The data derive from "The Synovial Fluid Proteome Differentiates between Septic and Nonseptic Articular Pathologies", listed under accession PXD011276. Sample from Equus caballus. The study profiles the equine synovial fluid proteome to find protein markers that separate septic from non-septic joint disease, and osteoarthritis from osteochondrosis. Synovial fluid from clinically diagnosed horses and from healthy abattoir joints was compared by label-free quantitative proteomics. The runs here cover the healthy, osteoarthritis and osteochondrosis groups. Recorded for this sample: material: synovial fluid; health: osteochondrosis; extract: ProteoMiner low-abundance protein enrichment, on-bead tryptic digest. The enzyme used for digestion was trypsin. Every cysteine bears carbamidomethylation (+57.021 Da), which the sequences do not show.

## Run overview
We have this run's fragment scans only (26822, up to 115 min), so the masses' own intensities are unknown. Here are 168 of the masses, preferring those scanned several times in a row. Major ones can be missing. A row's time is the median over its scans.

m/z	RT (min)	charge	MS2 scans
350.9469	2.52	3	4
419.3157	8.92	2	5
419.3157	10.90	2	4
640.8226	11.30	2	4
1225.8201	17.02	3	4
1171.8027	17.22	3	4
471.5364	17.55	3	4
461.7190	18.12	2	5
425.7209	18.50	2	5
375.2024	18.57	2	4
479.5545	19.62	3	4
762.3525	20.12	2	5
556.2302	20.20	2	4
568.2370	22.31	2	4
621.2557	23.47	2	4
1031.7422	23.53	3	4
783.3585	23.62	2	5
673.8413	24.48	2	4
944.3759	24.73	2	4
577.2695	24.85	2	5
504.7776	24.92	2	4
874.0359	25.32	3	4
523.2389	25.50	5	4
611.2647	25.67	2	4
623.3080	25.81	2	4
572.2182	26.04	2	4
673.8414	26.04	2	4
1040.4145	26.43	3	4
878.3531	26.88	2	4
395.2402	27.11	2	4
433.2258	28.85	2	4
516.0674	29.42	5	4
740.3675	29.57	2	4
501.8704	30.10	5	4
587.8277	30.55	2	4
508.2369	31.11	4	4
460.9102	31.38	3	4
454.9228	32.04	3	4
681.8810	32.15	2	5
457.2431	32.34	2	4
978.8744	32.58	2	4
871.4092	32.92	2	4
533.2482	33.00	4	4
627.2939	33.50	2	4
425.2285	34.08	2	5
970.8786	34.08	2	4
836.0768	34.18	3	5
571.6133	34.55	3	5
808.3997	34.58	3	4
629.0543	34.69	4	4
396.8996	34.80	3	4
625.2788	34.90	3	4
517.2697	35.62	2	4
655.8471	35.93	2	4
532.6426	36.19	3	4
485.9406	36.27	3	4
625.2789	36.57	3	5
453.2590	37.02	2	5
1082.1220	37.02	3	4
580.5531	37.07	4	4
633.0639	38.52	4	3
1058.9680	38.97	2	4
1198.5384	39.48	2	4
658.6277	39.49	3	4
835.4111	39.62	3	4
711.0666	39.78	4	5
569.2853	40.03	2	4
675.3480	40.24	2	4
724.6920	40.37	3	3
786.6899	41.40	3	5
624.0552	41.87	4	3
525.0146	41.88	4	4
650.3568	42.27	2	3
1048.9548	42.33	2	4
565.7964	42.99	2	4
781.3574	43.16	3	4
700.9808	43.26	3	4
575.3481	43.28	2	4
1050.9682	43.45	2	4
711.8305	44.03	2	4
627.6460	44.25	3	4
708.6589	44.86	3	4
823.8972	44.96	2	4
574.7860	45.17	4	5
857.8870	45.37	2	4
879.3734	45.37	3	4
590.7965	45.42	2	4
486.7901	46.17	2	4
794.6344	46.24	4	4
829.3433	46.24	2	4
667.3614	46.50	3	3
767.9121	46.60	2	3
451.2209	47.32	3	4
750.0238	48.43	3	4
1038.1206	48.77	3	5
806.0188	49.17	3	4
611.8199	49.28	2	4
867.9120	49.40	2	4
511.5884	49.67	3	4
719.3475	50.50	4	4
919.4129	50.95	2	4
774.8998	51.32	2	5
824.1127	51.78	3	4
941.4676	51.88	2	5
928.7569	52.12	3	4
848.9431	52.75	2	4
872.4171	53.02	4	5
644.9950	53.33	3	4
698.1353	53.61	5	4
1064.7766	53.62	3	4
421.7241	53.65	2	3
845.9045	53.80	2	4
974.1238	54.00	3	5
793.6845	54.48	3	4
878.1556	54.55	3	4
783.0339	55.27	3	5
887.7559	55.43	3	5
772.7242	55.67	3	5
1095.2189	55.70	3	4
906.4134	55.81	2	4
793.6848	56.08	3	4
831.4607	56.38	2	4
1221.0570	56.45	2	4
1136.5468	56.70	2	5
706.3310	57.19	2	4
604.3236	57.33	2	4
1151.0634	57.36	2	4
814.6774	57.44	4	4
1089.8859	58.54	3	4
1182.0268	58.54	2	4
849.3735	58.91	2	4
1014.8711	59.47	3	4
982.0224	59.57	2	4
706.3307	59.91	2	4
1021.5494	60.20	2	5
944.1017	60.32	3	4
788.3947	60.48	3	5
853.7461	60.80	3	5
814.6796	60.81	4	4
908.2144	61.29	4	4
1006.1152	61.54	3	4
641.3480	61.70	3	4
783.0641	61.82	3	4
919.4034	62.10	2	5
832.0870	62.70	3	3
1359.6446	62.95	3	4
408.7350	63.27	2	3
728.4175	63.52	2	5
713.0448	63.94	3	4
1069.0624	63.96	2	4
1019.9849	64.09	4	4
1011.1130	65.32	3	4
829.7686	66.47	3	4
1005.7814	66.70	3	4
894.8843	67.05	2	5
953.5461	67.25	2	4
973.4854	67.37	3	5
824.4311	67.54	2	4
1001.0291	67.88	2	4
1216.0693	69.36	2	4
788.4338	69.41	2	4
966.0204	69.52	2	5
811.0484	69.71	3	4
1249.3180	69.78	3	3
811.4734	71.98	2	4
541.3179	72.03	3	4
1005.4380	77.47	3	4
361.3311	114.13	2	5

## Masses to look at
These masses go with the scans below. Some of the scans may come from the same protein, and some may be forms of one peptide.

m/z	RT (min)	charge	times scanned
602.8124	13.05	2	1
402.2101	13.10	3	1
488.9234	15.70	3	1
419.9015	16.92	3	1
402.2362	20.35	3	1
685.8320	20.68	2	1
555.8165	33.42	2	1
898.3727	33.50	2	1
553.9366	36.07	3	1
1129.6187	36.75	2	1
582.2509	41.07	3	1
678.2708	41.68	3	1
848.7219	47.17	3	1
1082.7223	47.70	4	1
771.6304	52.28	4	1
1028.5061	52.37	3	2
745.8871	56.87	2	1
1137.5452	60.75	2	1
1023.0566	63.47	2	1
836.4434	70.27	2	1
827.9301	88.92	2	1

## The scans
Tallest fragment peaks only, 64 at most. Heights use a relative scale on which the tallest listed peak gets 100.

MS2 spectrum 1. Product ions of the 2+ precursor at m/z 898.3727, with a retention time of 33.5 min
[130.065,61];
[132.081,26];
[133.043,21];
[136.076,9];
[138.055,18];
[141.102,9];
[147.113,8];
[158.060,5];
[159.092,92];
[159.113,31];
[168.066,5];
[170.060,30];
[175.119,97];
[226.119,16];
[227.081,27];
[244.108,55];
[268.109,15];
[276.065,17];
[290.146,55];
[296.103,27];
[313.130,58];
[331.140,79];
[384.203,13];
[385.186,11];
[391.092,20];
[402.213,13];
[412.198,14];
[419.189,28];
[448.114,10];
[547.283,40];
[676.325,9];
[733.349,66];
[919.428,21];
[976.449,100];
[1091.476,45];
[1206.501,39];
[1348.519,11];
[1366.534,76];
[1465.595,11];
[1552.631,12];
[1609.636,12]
Matched peaks:
175.119: y1
290.146: y2
419.189: y3
547.283: y4
676.325: y5
733.349: y6
919.428: y7
976.449: y8
1091.476: y9
1206.501: y10
1366.534: y11
1465.595: y12
1552.631: y13
244.108: b2
331.140: b3
1348.519: y11-H2O
313.130: b3-H2O
412.198: b4-H2O
276.065: internal-CD
391.092: internal-CDD
448.114: internal-CDDG
133.043: C(cam) immonium
159.092: W immonium
Proposed peptide: WGSVCDDGWGEKEDR
Assignment confidence: secure
Other contenders: none in contention

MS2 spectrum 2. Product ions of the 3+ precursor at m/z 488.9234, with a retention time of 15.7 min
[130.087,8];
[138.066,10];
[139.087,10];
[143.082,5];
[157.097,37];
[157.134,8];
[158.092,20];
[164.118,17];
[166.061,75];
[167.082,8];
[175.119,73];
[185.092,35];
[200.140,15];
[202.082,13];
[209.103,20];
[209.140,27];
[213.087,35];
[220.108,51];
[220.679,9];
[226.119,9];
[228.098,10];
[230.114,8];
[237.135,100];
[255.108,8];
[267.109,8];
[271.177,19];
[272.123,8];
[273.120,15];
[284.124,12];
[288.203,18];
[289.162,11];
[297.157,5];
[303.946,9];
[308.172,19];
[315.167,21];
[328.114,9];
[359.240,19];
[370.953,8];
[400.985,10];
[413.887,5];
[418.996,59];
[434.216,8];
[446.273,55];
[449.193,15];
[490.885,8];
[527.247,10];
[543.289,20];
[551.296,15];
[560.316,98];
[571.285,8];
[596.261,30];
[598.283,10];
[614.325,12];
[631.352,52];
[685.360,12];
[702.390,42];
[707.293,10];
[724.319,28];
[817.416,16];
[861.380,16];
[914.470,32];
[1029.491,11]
Matched peaks:
175.119: y1
288.203: y2
359.240: y3
446.273: y4
560.316: y5
631.352: y6
702.390: y7
817.416: y8
914.470: y9
1029.491: y10
237.135: b2
308.172: b3
551.296: b5
158.092: y1-NH3
271.177: y2-NH3
543.289: y5-NH3
614.325: y6-NH3
685.360: y7-NH3
209.140: a2
143.082: internal-AA
185.092: internal-DP-CO
200.140: internal-AK
202.082: internal-NS
209.103: internal-HA
213.087: internal-DP
255.108: internal-ANS-H2O
273.120: internal-ANS
284.124: internal-PDA
315.167: internal-AKD
328.114: internal-DPD
Proposed peptide: VHAKDPDAANSAIR
Assignment confidence: secure
Other contenders: none in contention

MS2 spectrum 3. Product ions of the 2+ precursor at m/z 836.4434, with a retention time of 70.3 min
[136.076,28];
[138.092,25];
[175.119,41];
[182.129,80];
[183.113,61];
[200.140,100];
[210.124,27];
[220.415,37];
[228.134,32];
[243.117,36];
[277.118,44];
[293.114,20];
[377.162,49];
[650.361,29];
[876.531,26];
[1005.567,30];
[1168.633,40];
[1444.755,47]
Matched peaks:
175.119: y1
650.361: y5
876.531: y7
1005.567: y8
1168.633: y9
1444.755: y11
228.134: b2
210.124: b2-H2O
200.140: a2
277.118: internal-FE
293.114: internal-EY
136.076: Y immonium
Proposed peptide: QVFEYELLSQFLR
Assignment confidence: secure
Other contenders: none in contention

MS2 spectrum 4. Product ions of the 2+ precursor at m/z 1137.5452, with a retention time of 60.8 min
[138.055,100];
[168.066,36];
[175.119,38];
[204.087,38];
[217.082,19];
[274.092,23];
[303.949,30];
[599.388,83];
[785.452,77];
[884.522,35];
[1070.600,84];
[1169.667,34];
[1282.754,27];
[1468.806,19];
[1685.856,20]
Matched peaks:
175.119: y1
599.388: y5
785.452: y7
884.522: y8
1070.600: y9
1169.667: y10
1282.754: y11
1468.806: y13
1685.856: y15
217.082: b2
Proposed peptide: SEEGDAGCGELVWVGEPLTLR
Assignment confidence: secure
Other contenders: none in contention

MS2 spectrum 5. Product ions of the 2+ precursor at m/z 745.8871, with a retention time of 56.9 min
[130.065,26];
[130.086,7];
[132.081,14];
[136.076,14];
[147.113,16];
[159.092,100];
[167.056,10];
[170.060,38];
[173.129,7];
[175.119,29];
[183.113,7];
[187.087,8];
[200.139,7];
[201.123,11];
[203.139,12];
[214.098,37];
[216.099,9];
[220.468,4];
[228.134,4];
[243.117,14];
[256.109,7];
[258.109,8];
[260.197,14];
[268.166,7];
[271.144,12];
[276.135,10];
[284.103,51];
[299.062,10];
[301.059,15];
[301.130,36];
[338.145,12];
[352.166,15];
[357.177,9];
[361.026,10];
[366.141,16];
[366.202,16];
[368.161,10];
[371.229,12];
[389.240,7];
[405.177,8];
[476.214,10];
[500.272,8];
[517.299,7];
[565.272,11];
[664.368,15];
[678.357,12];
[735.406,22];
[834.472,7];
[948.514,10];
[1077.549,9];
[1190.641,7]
Matched peaks:
147.113: y1
260.197: y2
389.240: y3
517.299: y4
664.368: y5
735.406: y6
834.472: y7
948.514: y8
1077.549: y9
1190.641: y10
301.130: b2
130.086: y1-NH3
371.229: y3-H2O
500.272: y4-NH3
284.103: b2-NH3
200.139: internal-NL-CO
228.134: internal-NL
258.109: internal-QE
276.135: internal-FQ
357.177: internal-NLE
405.177: internal-FQE
476.214: internal-AFQE
159.092: W immonium
Proposed peptide: WNLENVAFQELK
Assignment confidence: secure
Other contenders: none in contention

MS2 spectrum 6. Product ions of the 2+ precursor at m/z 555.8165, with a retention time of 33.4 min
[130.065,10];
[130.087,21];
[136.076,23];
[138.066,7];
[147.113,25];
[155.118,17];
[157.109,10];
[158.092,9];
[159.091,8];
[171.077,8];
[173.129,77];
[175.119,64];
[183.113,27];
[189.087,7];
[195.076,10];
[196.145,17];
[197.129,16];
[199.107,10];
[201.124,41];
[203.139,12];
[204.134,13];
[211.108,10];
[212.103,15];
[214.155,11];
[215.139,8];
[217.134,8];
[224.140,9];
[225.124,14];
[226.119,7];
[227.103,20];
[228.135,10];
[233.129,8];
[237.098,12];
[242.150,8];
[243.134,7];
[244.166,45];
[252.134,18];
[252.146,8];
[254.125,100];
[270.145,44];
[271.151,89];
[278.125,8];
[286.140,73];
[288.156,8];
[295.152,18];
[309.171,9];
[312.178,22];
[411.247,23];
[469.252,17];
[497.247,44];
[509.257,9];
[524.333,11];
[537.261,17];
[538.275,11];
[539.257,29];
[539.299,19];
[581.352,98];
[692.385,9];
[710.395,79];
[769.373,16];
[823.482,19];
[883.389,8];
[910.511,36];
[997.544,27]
Matched peaks:
175.119: y1
312.178: y2
411.247: y3
524.333: y4
581.352: y5
710.395: y6
823.482: y7
910.511: y8
997.544: y9
201.124: b2
288.156: b3
157.109: y1-H2O
158.092: y1-NH3
295.152: y2-NH3
692.385: y6-H2O
183.113: b2-H2O
270.145: b3-H2O
173.129: a2
215.139: internal-LE-CO
225.124: internal-LE-H2O
243.134: internal-LE
Proposed peptide: LSSLEGLVHR
Assignment confidence: secure
Other contenders: none in contention

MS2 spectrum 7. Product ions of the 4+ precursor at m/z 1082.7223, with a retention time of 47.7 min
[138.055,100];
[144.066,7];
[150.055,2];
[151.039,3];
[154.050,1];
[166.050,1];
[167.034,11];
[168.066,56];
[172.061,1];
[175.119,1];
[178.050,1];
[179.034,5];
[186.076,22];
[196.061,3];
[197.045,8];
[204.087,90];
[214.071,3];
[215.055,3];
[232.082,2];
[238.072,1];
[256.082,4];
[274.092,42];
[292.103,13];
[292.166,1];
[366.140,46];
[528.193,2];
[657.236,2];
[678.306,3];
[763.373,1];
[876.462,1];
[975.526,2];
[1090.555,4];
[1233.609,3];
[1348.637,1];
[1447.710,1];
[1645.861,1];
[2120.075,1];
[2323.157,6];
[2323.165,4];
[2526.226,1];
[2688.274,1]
Matched peaks:
175.119: y1
292.166: b2
763.373: b8
876.462: b9
975.526: b10
1090.555: b11
1645.861: b17
138.055: oxonium HexNAc fragment
144.066: oxonium HexNAc fragment
168.066: oxonium HexNAc-2H2O
186.076: oxonium HexNAc-H2O
204.087: oxonium HexNAc
274.092: oxonium NeuAc-H2O
292.103: oxonium NeuAc
366.140: oxonium HexHexNAc
528.193: oxonium Hex2HexNAc
657.236: oxonium HexHexNAcNeuAc
2120.075: Y0
2323.157: Y1
2526.226: Y2
2688.274: Y3
Proposed peptide: YKGTAGNALVDGASQLVGENR with an N-glycan of about 2206 Da, composition not settled, taking the precursor as the M+2 isotope peak
Assignment confidence: probable
Other contenders: none in contention

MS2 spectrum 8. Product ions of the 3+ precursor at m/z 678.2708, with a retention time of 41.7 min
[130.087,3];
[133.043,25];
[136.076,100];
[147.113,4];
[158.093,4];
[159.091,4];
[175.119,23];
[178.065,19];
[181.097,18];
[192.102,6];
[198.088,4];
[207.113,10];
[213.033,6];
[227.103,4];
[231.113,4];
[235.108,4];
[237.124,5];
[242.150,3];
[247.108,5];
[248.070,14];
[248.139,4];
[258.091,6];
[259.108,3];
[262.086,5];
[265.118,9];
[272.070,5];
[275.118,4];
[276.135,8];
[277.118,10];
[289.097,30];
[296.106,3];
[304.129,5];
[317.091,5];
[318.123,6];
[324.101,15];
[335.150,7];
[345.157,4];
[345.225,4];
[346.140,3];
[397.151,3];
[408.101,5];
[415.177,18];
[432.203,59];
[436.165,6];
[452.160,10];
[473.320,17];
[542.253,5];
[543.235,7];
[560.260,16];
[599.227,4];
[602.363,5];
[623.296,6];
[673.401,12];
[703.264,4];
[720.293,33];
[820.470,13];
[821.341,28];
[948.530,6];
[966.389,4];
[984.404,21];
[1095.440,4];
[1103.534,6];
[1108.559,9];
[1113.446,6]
Matched peaks:
175.119: y1
335.150: y2
432.203: y3
560.260: y4
720.293: y5
821.341: y6
984.404: y7
1113.446: y8
324.101: b2
452.160: b3
599.227: b4
158.093: y1-NH3
318.123: y2-NH3
415.177: y3-NH3
542.253: y4-H2O
543.235: y4-NH3
703.264: y5-NH3
966.389: y7-H2O
1095.440: y8-H2O
296.106: a2
207.113: internal-FS-CO
235.108: internal-FS
237.124: internal-YT-CO
247.108: internal-YT-H2O
248.139: internal-QF-CO
258.091: internal-PC
259.108: internal-FE-H2O
262.086: internal-TC
265.118: internal-YT
276.135: internal-QF
277.118: internal-FE
289.097: internal-CQ
436.165: internal-CQF
133.043: C(cam) immonium
136.076: Y immonium
Proposed peptide: YCQFSSFEYTCQPCR
Assignment confidence: secure
Other contenders: none in contention

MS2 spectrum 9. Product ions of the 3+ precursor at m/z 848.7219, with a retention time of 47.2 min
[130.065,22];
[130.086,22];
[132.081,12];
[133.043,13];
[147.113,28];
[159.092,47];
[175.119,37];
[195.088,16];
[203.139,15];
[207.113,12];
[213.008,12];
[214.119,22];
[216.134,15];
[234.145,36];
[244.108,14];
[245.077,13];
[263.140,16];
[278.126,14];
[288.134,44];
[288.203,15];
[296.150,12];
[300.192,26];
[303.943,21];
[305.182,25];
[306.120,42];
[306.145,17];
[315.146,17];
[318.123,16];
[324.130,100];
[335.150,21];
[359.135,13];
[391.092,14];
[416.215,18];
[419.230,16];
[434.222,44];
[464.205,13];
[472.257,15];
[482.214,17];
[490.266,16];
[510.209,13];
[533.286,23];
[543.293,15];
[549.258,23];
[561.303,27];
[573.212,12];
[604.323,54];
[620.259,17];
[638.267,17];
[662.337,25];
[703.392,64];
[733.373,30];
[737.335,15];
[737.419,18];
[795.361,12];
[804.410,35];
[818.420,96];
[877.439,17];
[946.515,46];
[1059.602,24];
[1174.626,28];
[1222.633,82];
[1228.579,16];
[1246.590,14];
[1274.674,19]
Matched peaks:
175.119: y1
335.150: y2
434.222: y3
533.286: y4
604.323: y5
703.392: y6
818.420: y7
946.515: y8
1059.602: y9
1174.626: y10
324.130: b3
510.209: b4
638.267: b6
737.335: b7
318.123: y2-NH3
306.120: b3-H2O
620.259: b6-H2O
482.214: a4
195.088: internal-GH
244.108: internal-WG
315.146: internal-WGA
359.135: internal-DGW
391.092: internal-CDD
543.293: internal-WDIK
133.043: C(cam) immonium
159.092: W immonium
Proposed peptide: EGHWGAVCDDGWDIKDVAVVCR
Assignment confidence: secure
Other contenders: none in contention

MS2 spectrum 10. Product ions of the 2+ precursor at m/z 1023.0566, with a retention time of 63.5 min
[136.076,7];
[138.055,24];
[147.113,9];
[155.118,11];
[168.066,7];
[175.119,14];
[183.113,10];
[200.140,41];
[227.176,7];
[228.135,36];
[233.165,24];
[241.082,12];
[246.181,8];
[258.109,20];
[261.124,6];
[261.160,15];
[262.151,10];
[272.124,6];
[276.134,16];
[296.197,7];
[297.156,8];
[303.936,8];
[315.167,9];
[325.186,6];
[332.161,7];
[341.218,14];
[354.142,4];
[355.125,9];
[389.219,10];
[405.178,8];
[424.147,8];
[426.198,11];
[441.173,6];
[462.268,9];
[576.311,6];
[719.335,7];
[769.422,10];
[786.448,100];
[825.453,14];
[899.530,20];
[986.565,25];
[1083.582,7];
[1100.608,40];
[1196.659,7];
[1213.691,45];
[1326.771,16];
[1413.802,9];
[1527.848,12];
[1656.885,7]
Matched peaks:
175.119: y1
262.151: y2
462.268: y4
576.311: y5
786.448: y7
899.530: y8
986.565: y9
1100.608: y10
1213.691: y11
1326.771: y12
1413.802: y13
1527.848: y14
1656.885: y15
261.160: b2
389.219: b3
719.335: b6
769.422: y7-NH3
1083.582: y10-NH3
1196.659: y11-NH3
233.165: a2
200.140: internal-LN-CO
227.176: internal-IL
228.135: internal-LN
258.109: internal-QE
276.134: internal-FQ
297.156: internal-NSI-H2O
315.167: internal-NSI
325.186: internal-PLN
341.218: internal-ILN
405.178: internal-FQE
Proposed peptide: LFQENSILNSLPLNSLSR
Assignment confidence: secure
Other contenders: none in contention

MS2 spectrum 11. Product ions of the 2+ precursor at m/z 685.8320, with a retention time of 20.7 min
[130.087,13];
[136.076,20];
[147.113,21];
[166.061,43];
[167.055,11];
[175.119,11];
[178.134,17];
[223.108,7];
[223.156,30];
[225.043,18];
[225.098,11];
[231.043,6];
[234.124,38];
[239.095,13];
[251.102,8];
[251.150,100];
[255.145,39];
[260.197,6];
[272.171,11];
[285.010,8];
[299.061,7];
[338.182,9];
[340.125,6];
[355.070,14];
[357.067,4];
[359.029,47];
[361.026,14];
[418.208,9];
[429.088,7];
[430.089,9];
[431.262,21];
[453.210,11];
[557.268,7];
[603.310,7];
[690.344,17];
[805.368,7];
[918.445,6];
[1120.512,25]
Matched peaks:
147.113: y1
260.197: y2
431.262: y4
603.310: y6
690.344: y7
805.368: y8
918.445: y9
1120.512: y11
251.150: b2
338.182: b3
453.210: b4
130.087: y1-NH3
223.156: a2
225.098: internal-HS
340.125: internal-HSD
Proposed peptide: LHSDIDSGDGNIK
Assignment confidence: secure
Other contenders: none in contention

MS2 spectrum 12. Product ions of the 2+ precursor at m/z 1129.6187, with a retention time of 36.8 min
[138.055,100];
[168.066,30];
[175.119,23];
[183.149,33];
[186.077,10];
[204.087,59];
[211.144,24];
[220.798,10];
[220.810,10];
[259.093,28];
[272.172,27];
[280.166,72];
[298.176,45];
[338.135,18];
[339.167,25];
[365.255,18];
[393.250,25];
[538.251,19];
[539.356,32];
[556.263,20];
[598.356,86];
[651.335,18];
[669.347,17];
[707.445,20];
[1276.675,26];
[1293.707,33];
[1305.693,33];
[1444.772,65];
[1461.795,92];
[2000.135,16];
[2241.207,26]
Matched peaks:
175.119: y1
272.172: y2
1293.707: y12
1461.795: y14
2000.135: y19
259.093: b2
556.263: b5
669.347: b6
1276.675: y12-NH3
1444.772: y14-NH3
338.135: b3-H2O
538.251: b5-H2O
651.335: b6-H2O
280.166: internal-PLS-H2O
298.176: internal-PLS
539.356: internal-PLSLK
Proposed peptide: EEPLSLKPAPPPISGPGYRPR
Assignment confidence: probable
Other contenders: none in contention

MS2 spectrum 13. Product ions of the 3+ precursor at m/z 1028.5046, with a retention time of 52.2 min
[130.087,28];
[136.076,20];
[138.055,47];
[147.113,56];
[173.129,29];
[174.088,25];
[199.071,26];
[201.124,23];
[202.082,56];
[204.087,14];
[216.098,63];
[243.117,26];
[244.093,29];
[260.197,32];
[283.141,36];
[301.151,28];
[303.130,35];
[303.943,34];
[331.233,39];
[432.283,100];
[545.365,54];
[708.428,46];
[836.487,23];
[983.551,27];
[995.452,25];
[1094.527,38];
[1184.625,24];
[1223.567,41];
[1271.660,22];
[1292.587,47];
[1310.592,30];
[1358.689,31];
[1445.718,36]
Matched peaks:
147.113: y1
260.197: y2
331.233: y3
432.283: y4
545.365: y5
708.428: y6
836.487: y7
983.551: y8
1184.625: y10
1271.660: y11
1358.689: y12
1445.718: y13
202.082: b2
301.151: b3
995.452: b9
1094.527: b10
1223.567: b11
1310.592: b12
130.087: y1-NH3
283.141: b3-H2O
1292.587: b12-H2O
174.088: a2
173.129: internal-LS-CO
201.124: internal-LS
216.098: internal-SQ
244.093: internal-NE
303.130: internal-SQS
136.076: Y immonium
Proposed peptide: NSVNELSHNVESISQSSSSNFQYITALK
Assignment confidence: secure
Other contenders: none in contention

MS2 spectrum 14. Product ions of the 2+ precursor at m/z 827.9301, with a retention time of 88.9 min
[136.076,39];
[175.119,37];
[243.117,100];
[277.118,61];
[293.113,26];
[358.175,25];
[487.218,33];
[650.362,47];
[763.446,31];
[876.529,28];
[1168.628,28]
Relative to scan 3, this peptide measures about 17.03 Da lighter. The peaks in common include that scan's y1, y5, y7 and y9.
Matched peaks:
175.119: y1
650.362: y5
763.446: y6
876.529: y7
1168.628: y9
358.175: b3
487.218: b4
277.118: internal-FE
293.113: internal-EY
136.076: Y immonium
Proposed peptide: [Gln->pyro-Glu]-QVFEYELLSQFLR
Assignment confidence: secure
Other contenders: none in contention

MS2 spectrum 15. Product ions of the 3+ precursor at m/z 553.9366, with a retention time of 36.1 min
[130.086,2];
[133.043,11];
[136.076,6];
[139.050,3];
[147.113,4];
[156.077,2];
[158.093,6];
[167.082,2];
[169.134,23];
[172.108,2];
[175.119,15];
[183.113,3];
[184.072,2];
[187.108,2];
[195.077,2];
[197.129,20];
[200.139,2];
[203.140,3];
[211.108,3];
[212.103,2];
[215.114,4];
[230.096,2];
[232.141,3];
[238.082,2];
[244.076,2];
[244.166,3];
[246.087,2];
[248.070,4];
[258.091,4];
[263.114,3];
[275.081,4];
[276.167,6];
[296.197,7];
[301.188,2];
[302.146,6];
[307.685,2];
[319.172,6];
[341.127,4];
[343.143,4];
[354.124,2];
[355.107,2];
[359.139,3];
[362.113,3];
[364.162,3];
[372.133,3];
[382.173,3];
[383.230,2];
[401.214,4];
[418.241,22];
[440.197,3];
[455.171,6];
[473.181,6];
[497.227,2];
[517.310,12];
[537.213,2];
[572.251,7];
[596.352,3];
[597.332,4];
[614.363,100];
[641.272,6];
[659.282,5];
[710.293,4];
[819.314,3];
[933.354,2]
Matched peaks:
175.119: y1
232.141: y2
319.172: y3
418.241: y4
517.310: y5
614.363: y6
307.685: y6 2+
212.103: b2
372.133: b3
473.181: b4
572.251: b5
659.282: b6
819.314: b7
933.354: b8
158.093: y1-NH3
215.114: y2-NH3
302.146: y3-NH3
401.214: y4-NH3
596.352: y6-H2O
597.332: y6-NH3
195.077: b2-NH3
354.124: b3-H2O
355.107: b3-NH3
455.171: b4-H2O
641.272: b6-H2O
169.134: internal-PV-CO
187.108: internal-VS
197.129: internal-PV
230.096: internal-PC-CO
248.070: internal-SC
258.091: internal-PC
275.081: internal-CN
296.197: internal-PVV
341.127: internal-PCT-H2O
359.139: internal-PCT
362.113: internal-SCN
383.230: internal-PVVS
133.043: C(cam) immonium
Proposed peptide: NPCTVSCNIPVVSGR
Assignment confidence: secure
Other contenders: none in contention

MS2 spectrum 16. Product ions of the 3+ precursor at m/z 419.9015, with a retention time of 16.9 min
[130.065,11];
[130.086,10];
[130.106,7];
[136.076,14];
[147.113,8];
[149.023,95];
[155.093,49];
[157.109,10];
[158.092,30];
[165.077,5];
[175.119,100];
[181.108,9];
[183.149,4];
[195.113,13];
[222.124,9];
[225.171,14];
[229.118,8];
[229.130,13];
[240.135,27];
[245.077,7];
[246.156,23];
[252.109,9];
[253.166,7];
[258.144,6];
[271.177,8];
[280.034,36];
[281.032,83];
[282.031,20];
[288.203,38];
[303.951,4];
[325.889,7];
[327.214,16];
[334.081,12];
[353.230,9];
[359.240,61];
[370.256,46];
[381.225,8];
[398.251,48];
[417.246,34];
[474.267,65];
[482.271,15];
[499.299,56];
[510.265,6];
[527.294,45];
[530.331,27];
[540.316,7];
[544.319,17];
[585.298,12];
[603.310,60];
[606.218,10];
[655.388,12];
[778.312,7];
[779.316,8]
Matched peaks:
175.119: y1
246.156: y2
359.240: y3
474.267: y4
603.310: y5
327.214: b3
398.251: b4
527.294: b5
655.388: b6
157.109: y1-H2O
158.092: y1-NH3
229.130: y2-NH3
585.298: y5-H2O
253.166: b2-NH3
381.225: b4-NH3
510.265: b5-NH3
370.256: a4
499.299: a5
229.118: internal-DL
240.135: internal-EK-H2O
245.077: internal-ED
258.144: internal-EK
Proposed peptide: RLGAEKEDLAR
Assignment confidence: secure
Other contenders: none in contention

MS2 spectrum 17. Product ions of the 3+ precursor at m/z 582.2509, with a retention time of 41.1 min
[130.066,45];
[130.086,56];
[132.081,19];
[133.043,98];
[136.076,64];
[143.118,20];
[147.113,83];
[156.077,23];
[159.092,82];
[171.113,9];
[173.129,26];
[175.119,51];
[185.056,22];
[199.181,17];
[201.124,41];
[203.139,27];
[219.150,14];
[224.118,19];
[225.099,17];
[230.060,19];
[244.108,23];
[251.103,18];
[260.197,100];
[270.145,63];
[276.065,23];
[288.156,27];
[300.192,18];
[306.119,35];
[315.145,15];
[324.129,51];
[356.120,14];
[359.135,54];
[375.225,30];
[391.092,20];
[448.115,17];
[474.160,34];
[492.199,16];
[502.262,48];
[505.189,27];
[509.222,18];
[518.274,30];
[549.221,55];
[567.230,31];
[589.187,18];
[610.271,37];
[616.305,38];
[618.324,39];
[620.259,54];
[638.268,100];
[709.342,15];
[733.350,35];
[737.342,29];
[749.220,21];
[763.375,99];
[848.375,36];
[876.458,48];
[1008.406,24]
Against scan 9, the neutral mass is about 799.41 Da lighter. Shared peaks include that scan's b3, b6 and b7. Moved by the same mass: that scan's y9 to 260.197 (y2 here).
Matched peaks:
147.113: y1
260.197: y2
375.225: y3
618.324: y5
733.350: y6
848.375: y7
1008.406: y8
324.129: b3
567.230: b5
638.268: b6
737.342: b7
130.086: y1-NH3
306.119: b3-H2O
492.199: b4-H2O
549.221: b5-H2O
620.259: b6-H2O
610.271: a6
709.342: a7
143.118: internal-AV-CO
171.113: internal-AV
244.108: internal-WG
276.065: internal-CD
315.145: internal-WGA
359.135: internal-DGW
391.092: internal-CDD
448.115: internal-CDDG
474.160: internal-DDGW
133.043: C(cam) immonium
159.092: W immonium
Proposed peptide: EGHWGAVCDDGWDIK
Assignment confidence: secure
Other contenders: none in contention

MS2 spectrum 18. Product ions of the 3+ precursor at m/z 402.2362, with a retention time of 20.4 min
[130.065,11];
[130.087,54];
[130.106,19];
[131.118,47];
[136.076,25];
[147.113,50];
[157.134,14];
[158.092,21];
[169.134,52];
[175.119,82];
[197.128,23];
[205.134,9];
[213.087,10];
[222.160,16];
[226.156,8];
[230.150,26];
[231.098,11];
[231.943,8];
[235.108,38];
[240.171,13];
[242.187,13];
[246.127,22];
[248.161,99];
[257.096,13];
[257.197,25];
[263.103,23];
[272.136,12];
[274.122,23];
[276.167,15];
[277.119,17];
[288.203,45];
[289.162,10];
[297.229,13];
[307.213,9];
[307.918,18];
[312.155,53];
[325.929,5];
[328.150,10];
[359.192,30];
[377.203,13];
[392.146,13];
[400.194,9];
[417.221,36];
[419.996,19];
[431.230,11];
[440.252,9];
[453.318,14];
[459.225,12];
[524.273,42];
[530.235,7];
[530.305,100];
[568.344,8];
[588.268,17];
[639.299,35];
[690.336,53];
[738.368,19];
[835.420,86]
Matched peaks:
147.113: y1
248.161: y2
377.203: y3
524.273: y4
639.299: y5
738.368: y6
835.420: y7
242.187: b2
130.087: y1-NH3
230.150: y2-H2O
359.192: y3-H2O
312.155: internal-PVD
392.146: internal-DFE
440.252: internal-KPVD
453.318: internal-KKPV
459.225: internal-PVDF
588.268: internal-PVDFE
Proposed peptide: LKKPVDFETK
Assignment confidence: secure
Other contenders: none in contention

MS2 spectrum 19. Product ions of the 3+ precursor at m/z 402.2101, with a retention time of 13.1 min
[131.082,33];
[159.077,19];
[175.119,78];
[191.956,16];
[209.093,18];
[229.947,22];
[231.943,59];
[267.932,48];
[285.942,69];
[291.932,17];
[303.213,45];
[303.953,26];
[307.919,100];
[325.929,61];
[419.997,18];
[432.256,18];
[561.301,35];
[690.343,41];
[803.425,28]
Matched peaks:
175.119: y1
303.213: y2
432.256: y3
561.301: y4
690.343: y5
803.425: y6
Proposed peptide: DKSALEEEKR
Assignment confidence: secure
Other contenders: none in contention

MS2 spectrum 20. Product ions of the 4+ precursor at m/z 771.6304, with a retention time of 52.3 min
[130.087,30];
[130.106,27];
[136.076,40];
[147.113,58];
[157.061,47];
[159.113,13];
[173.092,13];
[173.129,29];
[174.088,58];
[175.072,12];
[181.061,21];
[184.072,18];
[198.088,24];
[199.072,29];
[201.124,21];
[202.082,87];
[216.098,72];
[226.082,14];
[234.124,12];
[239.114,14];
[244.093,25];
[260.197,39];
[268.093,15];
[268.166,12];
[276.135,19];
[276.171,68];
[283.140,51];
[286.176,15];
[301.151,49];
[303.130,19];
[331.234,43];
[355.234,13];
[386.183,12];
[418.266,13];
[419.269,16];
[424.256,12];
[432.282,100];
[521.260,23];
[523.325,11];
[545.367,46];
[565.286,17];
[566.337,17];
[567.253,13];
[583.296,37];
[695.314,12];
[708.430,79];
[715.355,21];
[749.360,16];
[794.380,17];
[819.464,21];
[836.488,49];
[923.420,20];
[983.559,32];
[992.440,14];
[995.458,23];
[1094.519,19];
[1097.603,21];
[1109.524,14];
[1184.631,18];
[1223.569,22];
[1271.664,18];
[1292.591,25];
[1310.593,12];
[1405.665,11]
The same neutral mass as scan 13, at another charge and at about the same time. Recurring here: scan 13's y3, y4, y5, y6, y7, y8, y10 and y11.
Matched peaks:
147.113: y1
260.197: y2
331.234: y3
432.282: y4
545.367: y5
708.430: y6
836.488: y7
983.559: y8
1097.603: y9
1184.631: y10
1271.664: y11
202.082: b2
301.151: b3
995.458: b9
1094.519: b10
1223.569: b11
1310.593: b12
130.087: y1-NH3
819.464: y7-NH3
184.072: b2-H2O
283.140: b3-H2O
1292.591: b12-H2O
1405.665: b13-H2O
174.088: a2
157.061: internal-SS-H2O
173.092: internal-TA
173.129: internal-LS-CO
175.072: internal-SS
198.088: internal-SQ-H2O
201.124: internal-LS
216.098: internal-SQ
226.082: internal-NE-H2O
244.093: internal-NE
268.166: internal-ITA-H2O
276.135: internal-FQ
286.176: internal-ITA
303.130: internal-SQS
136.076: Y immonium
Proposed peptide: NSVNELSHNVESISQSSSSNFQYITALK
Assignment confidence: secure
Other contenders: none in contention

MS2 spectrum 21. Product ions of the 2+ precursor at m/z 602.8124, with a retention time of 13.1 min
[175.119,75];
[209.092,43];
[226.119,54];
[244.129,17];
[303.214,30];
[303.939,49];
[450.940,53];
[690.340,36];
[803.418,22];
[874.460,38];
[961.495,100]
The same neutral mass as scan 19, at another charge and at about the same time. Shared peaks include that scan's y1, y2 and y5.
Matched peaks:
175.119: y1
303.214: y2
690.340: y5
874.460: y7
961.495: y8
244.129: b2
226.119: b2-H2O
Proposed peptide: DKSALEEEKR
Assignment confidence: secure
Other contenders: none in contention

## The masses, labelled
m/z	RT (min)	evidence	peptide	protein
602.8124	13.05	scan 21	DKSALEEEKR	MYOC
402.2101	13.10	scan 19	DKSALEEEKR	MYOC
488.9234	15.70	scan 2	VHAKDPDAANSAIR	CDH11
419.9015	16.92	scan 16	RLGAEKEDLAR	MYOC
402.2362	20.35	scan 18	LKKPVDFETK	CDH11
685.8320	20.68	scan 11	LHSDIDSGDGNIK	CDH11
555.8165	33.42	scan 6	LSSLEGLVHR	MYOC
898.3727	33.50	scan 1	WGSVCDDGWGEKEDR	CD5L
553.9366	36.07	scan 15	NPCTVSCNIPVVSGR	FGB
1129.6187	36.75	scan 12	EEPLSLKPAPPPISGPGYRPR	FGB
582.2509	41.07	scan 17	EGHWGAVCDDGWDIK	CD5L
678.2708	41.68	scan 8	YCQFSSFEYTCQPCR	DKK3
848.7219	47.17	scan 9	EGHWGAVCDDGWDIKDVAVVCR	CD5L
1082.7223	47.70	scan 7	YKGTAGNALVDGASQLVGENR, glycosylated (about 2206 Da of glycan, composition uncertain), taking the precursor as the M+2 isotope peak	FGB
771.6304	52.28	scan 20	NSVNELSHNVESISQSSSSNFQYITALK	FGB
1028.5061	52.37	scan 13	NSVNELSHNVESISQSSSSNFQYITALK	FGB
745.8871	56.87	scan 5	WNLENVAFQELK	MYOC
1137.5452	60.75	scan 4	SEEGDAGCGELVWVGEPLTLR	MYOC
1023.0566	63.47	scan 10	LFQENSILNSLPLNSLSR	ATP6AP2
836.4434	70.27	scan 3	QVFEYELLSQFLR	MYOC
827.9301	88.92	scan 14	[Gln->pyro-Glu]-QVFEYELLSQFLR	MYOC

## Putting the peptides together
- Scans 1, 9 and 17: 3 peptides of CD5 molecule like (CD5L, A0A9L0TP99). These scans cover residues 84-105 and 299-313 of its 389 residues.
- Scans 2, 11 and 18: 3 peptides of Cadherin 11 (CDH11, B8K205). These scans cover residues 77-89, 331-340 and 405-418 of its 796 residues.
- Scans 3, 4, 5, 6, 14, 16, 19 and 21: 6 peptides of Myocilin (MYOC, F6QKR7). These scans cover residues 78-87, 134-154, 191-202, 224-244 and 283-295 of its 490 residues.
- Scans 7, 12, 13, 15 and 20: 4 peptides of Fibrinogen beta chain (FGB, F6PH38). These scans cover residues 58-78, 129-156, 229-243 and 379-399 of its 495 residues.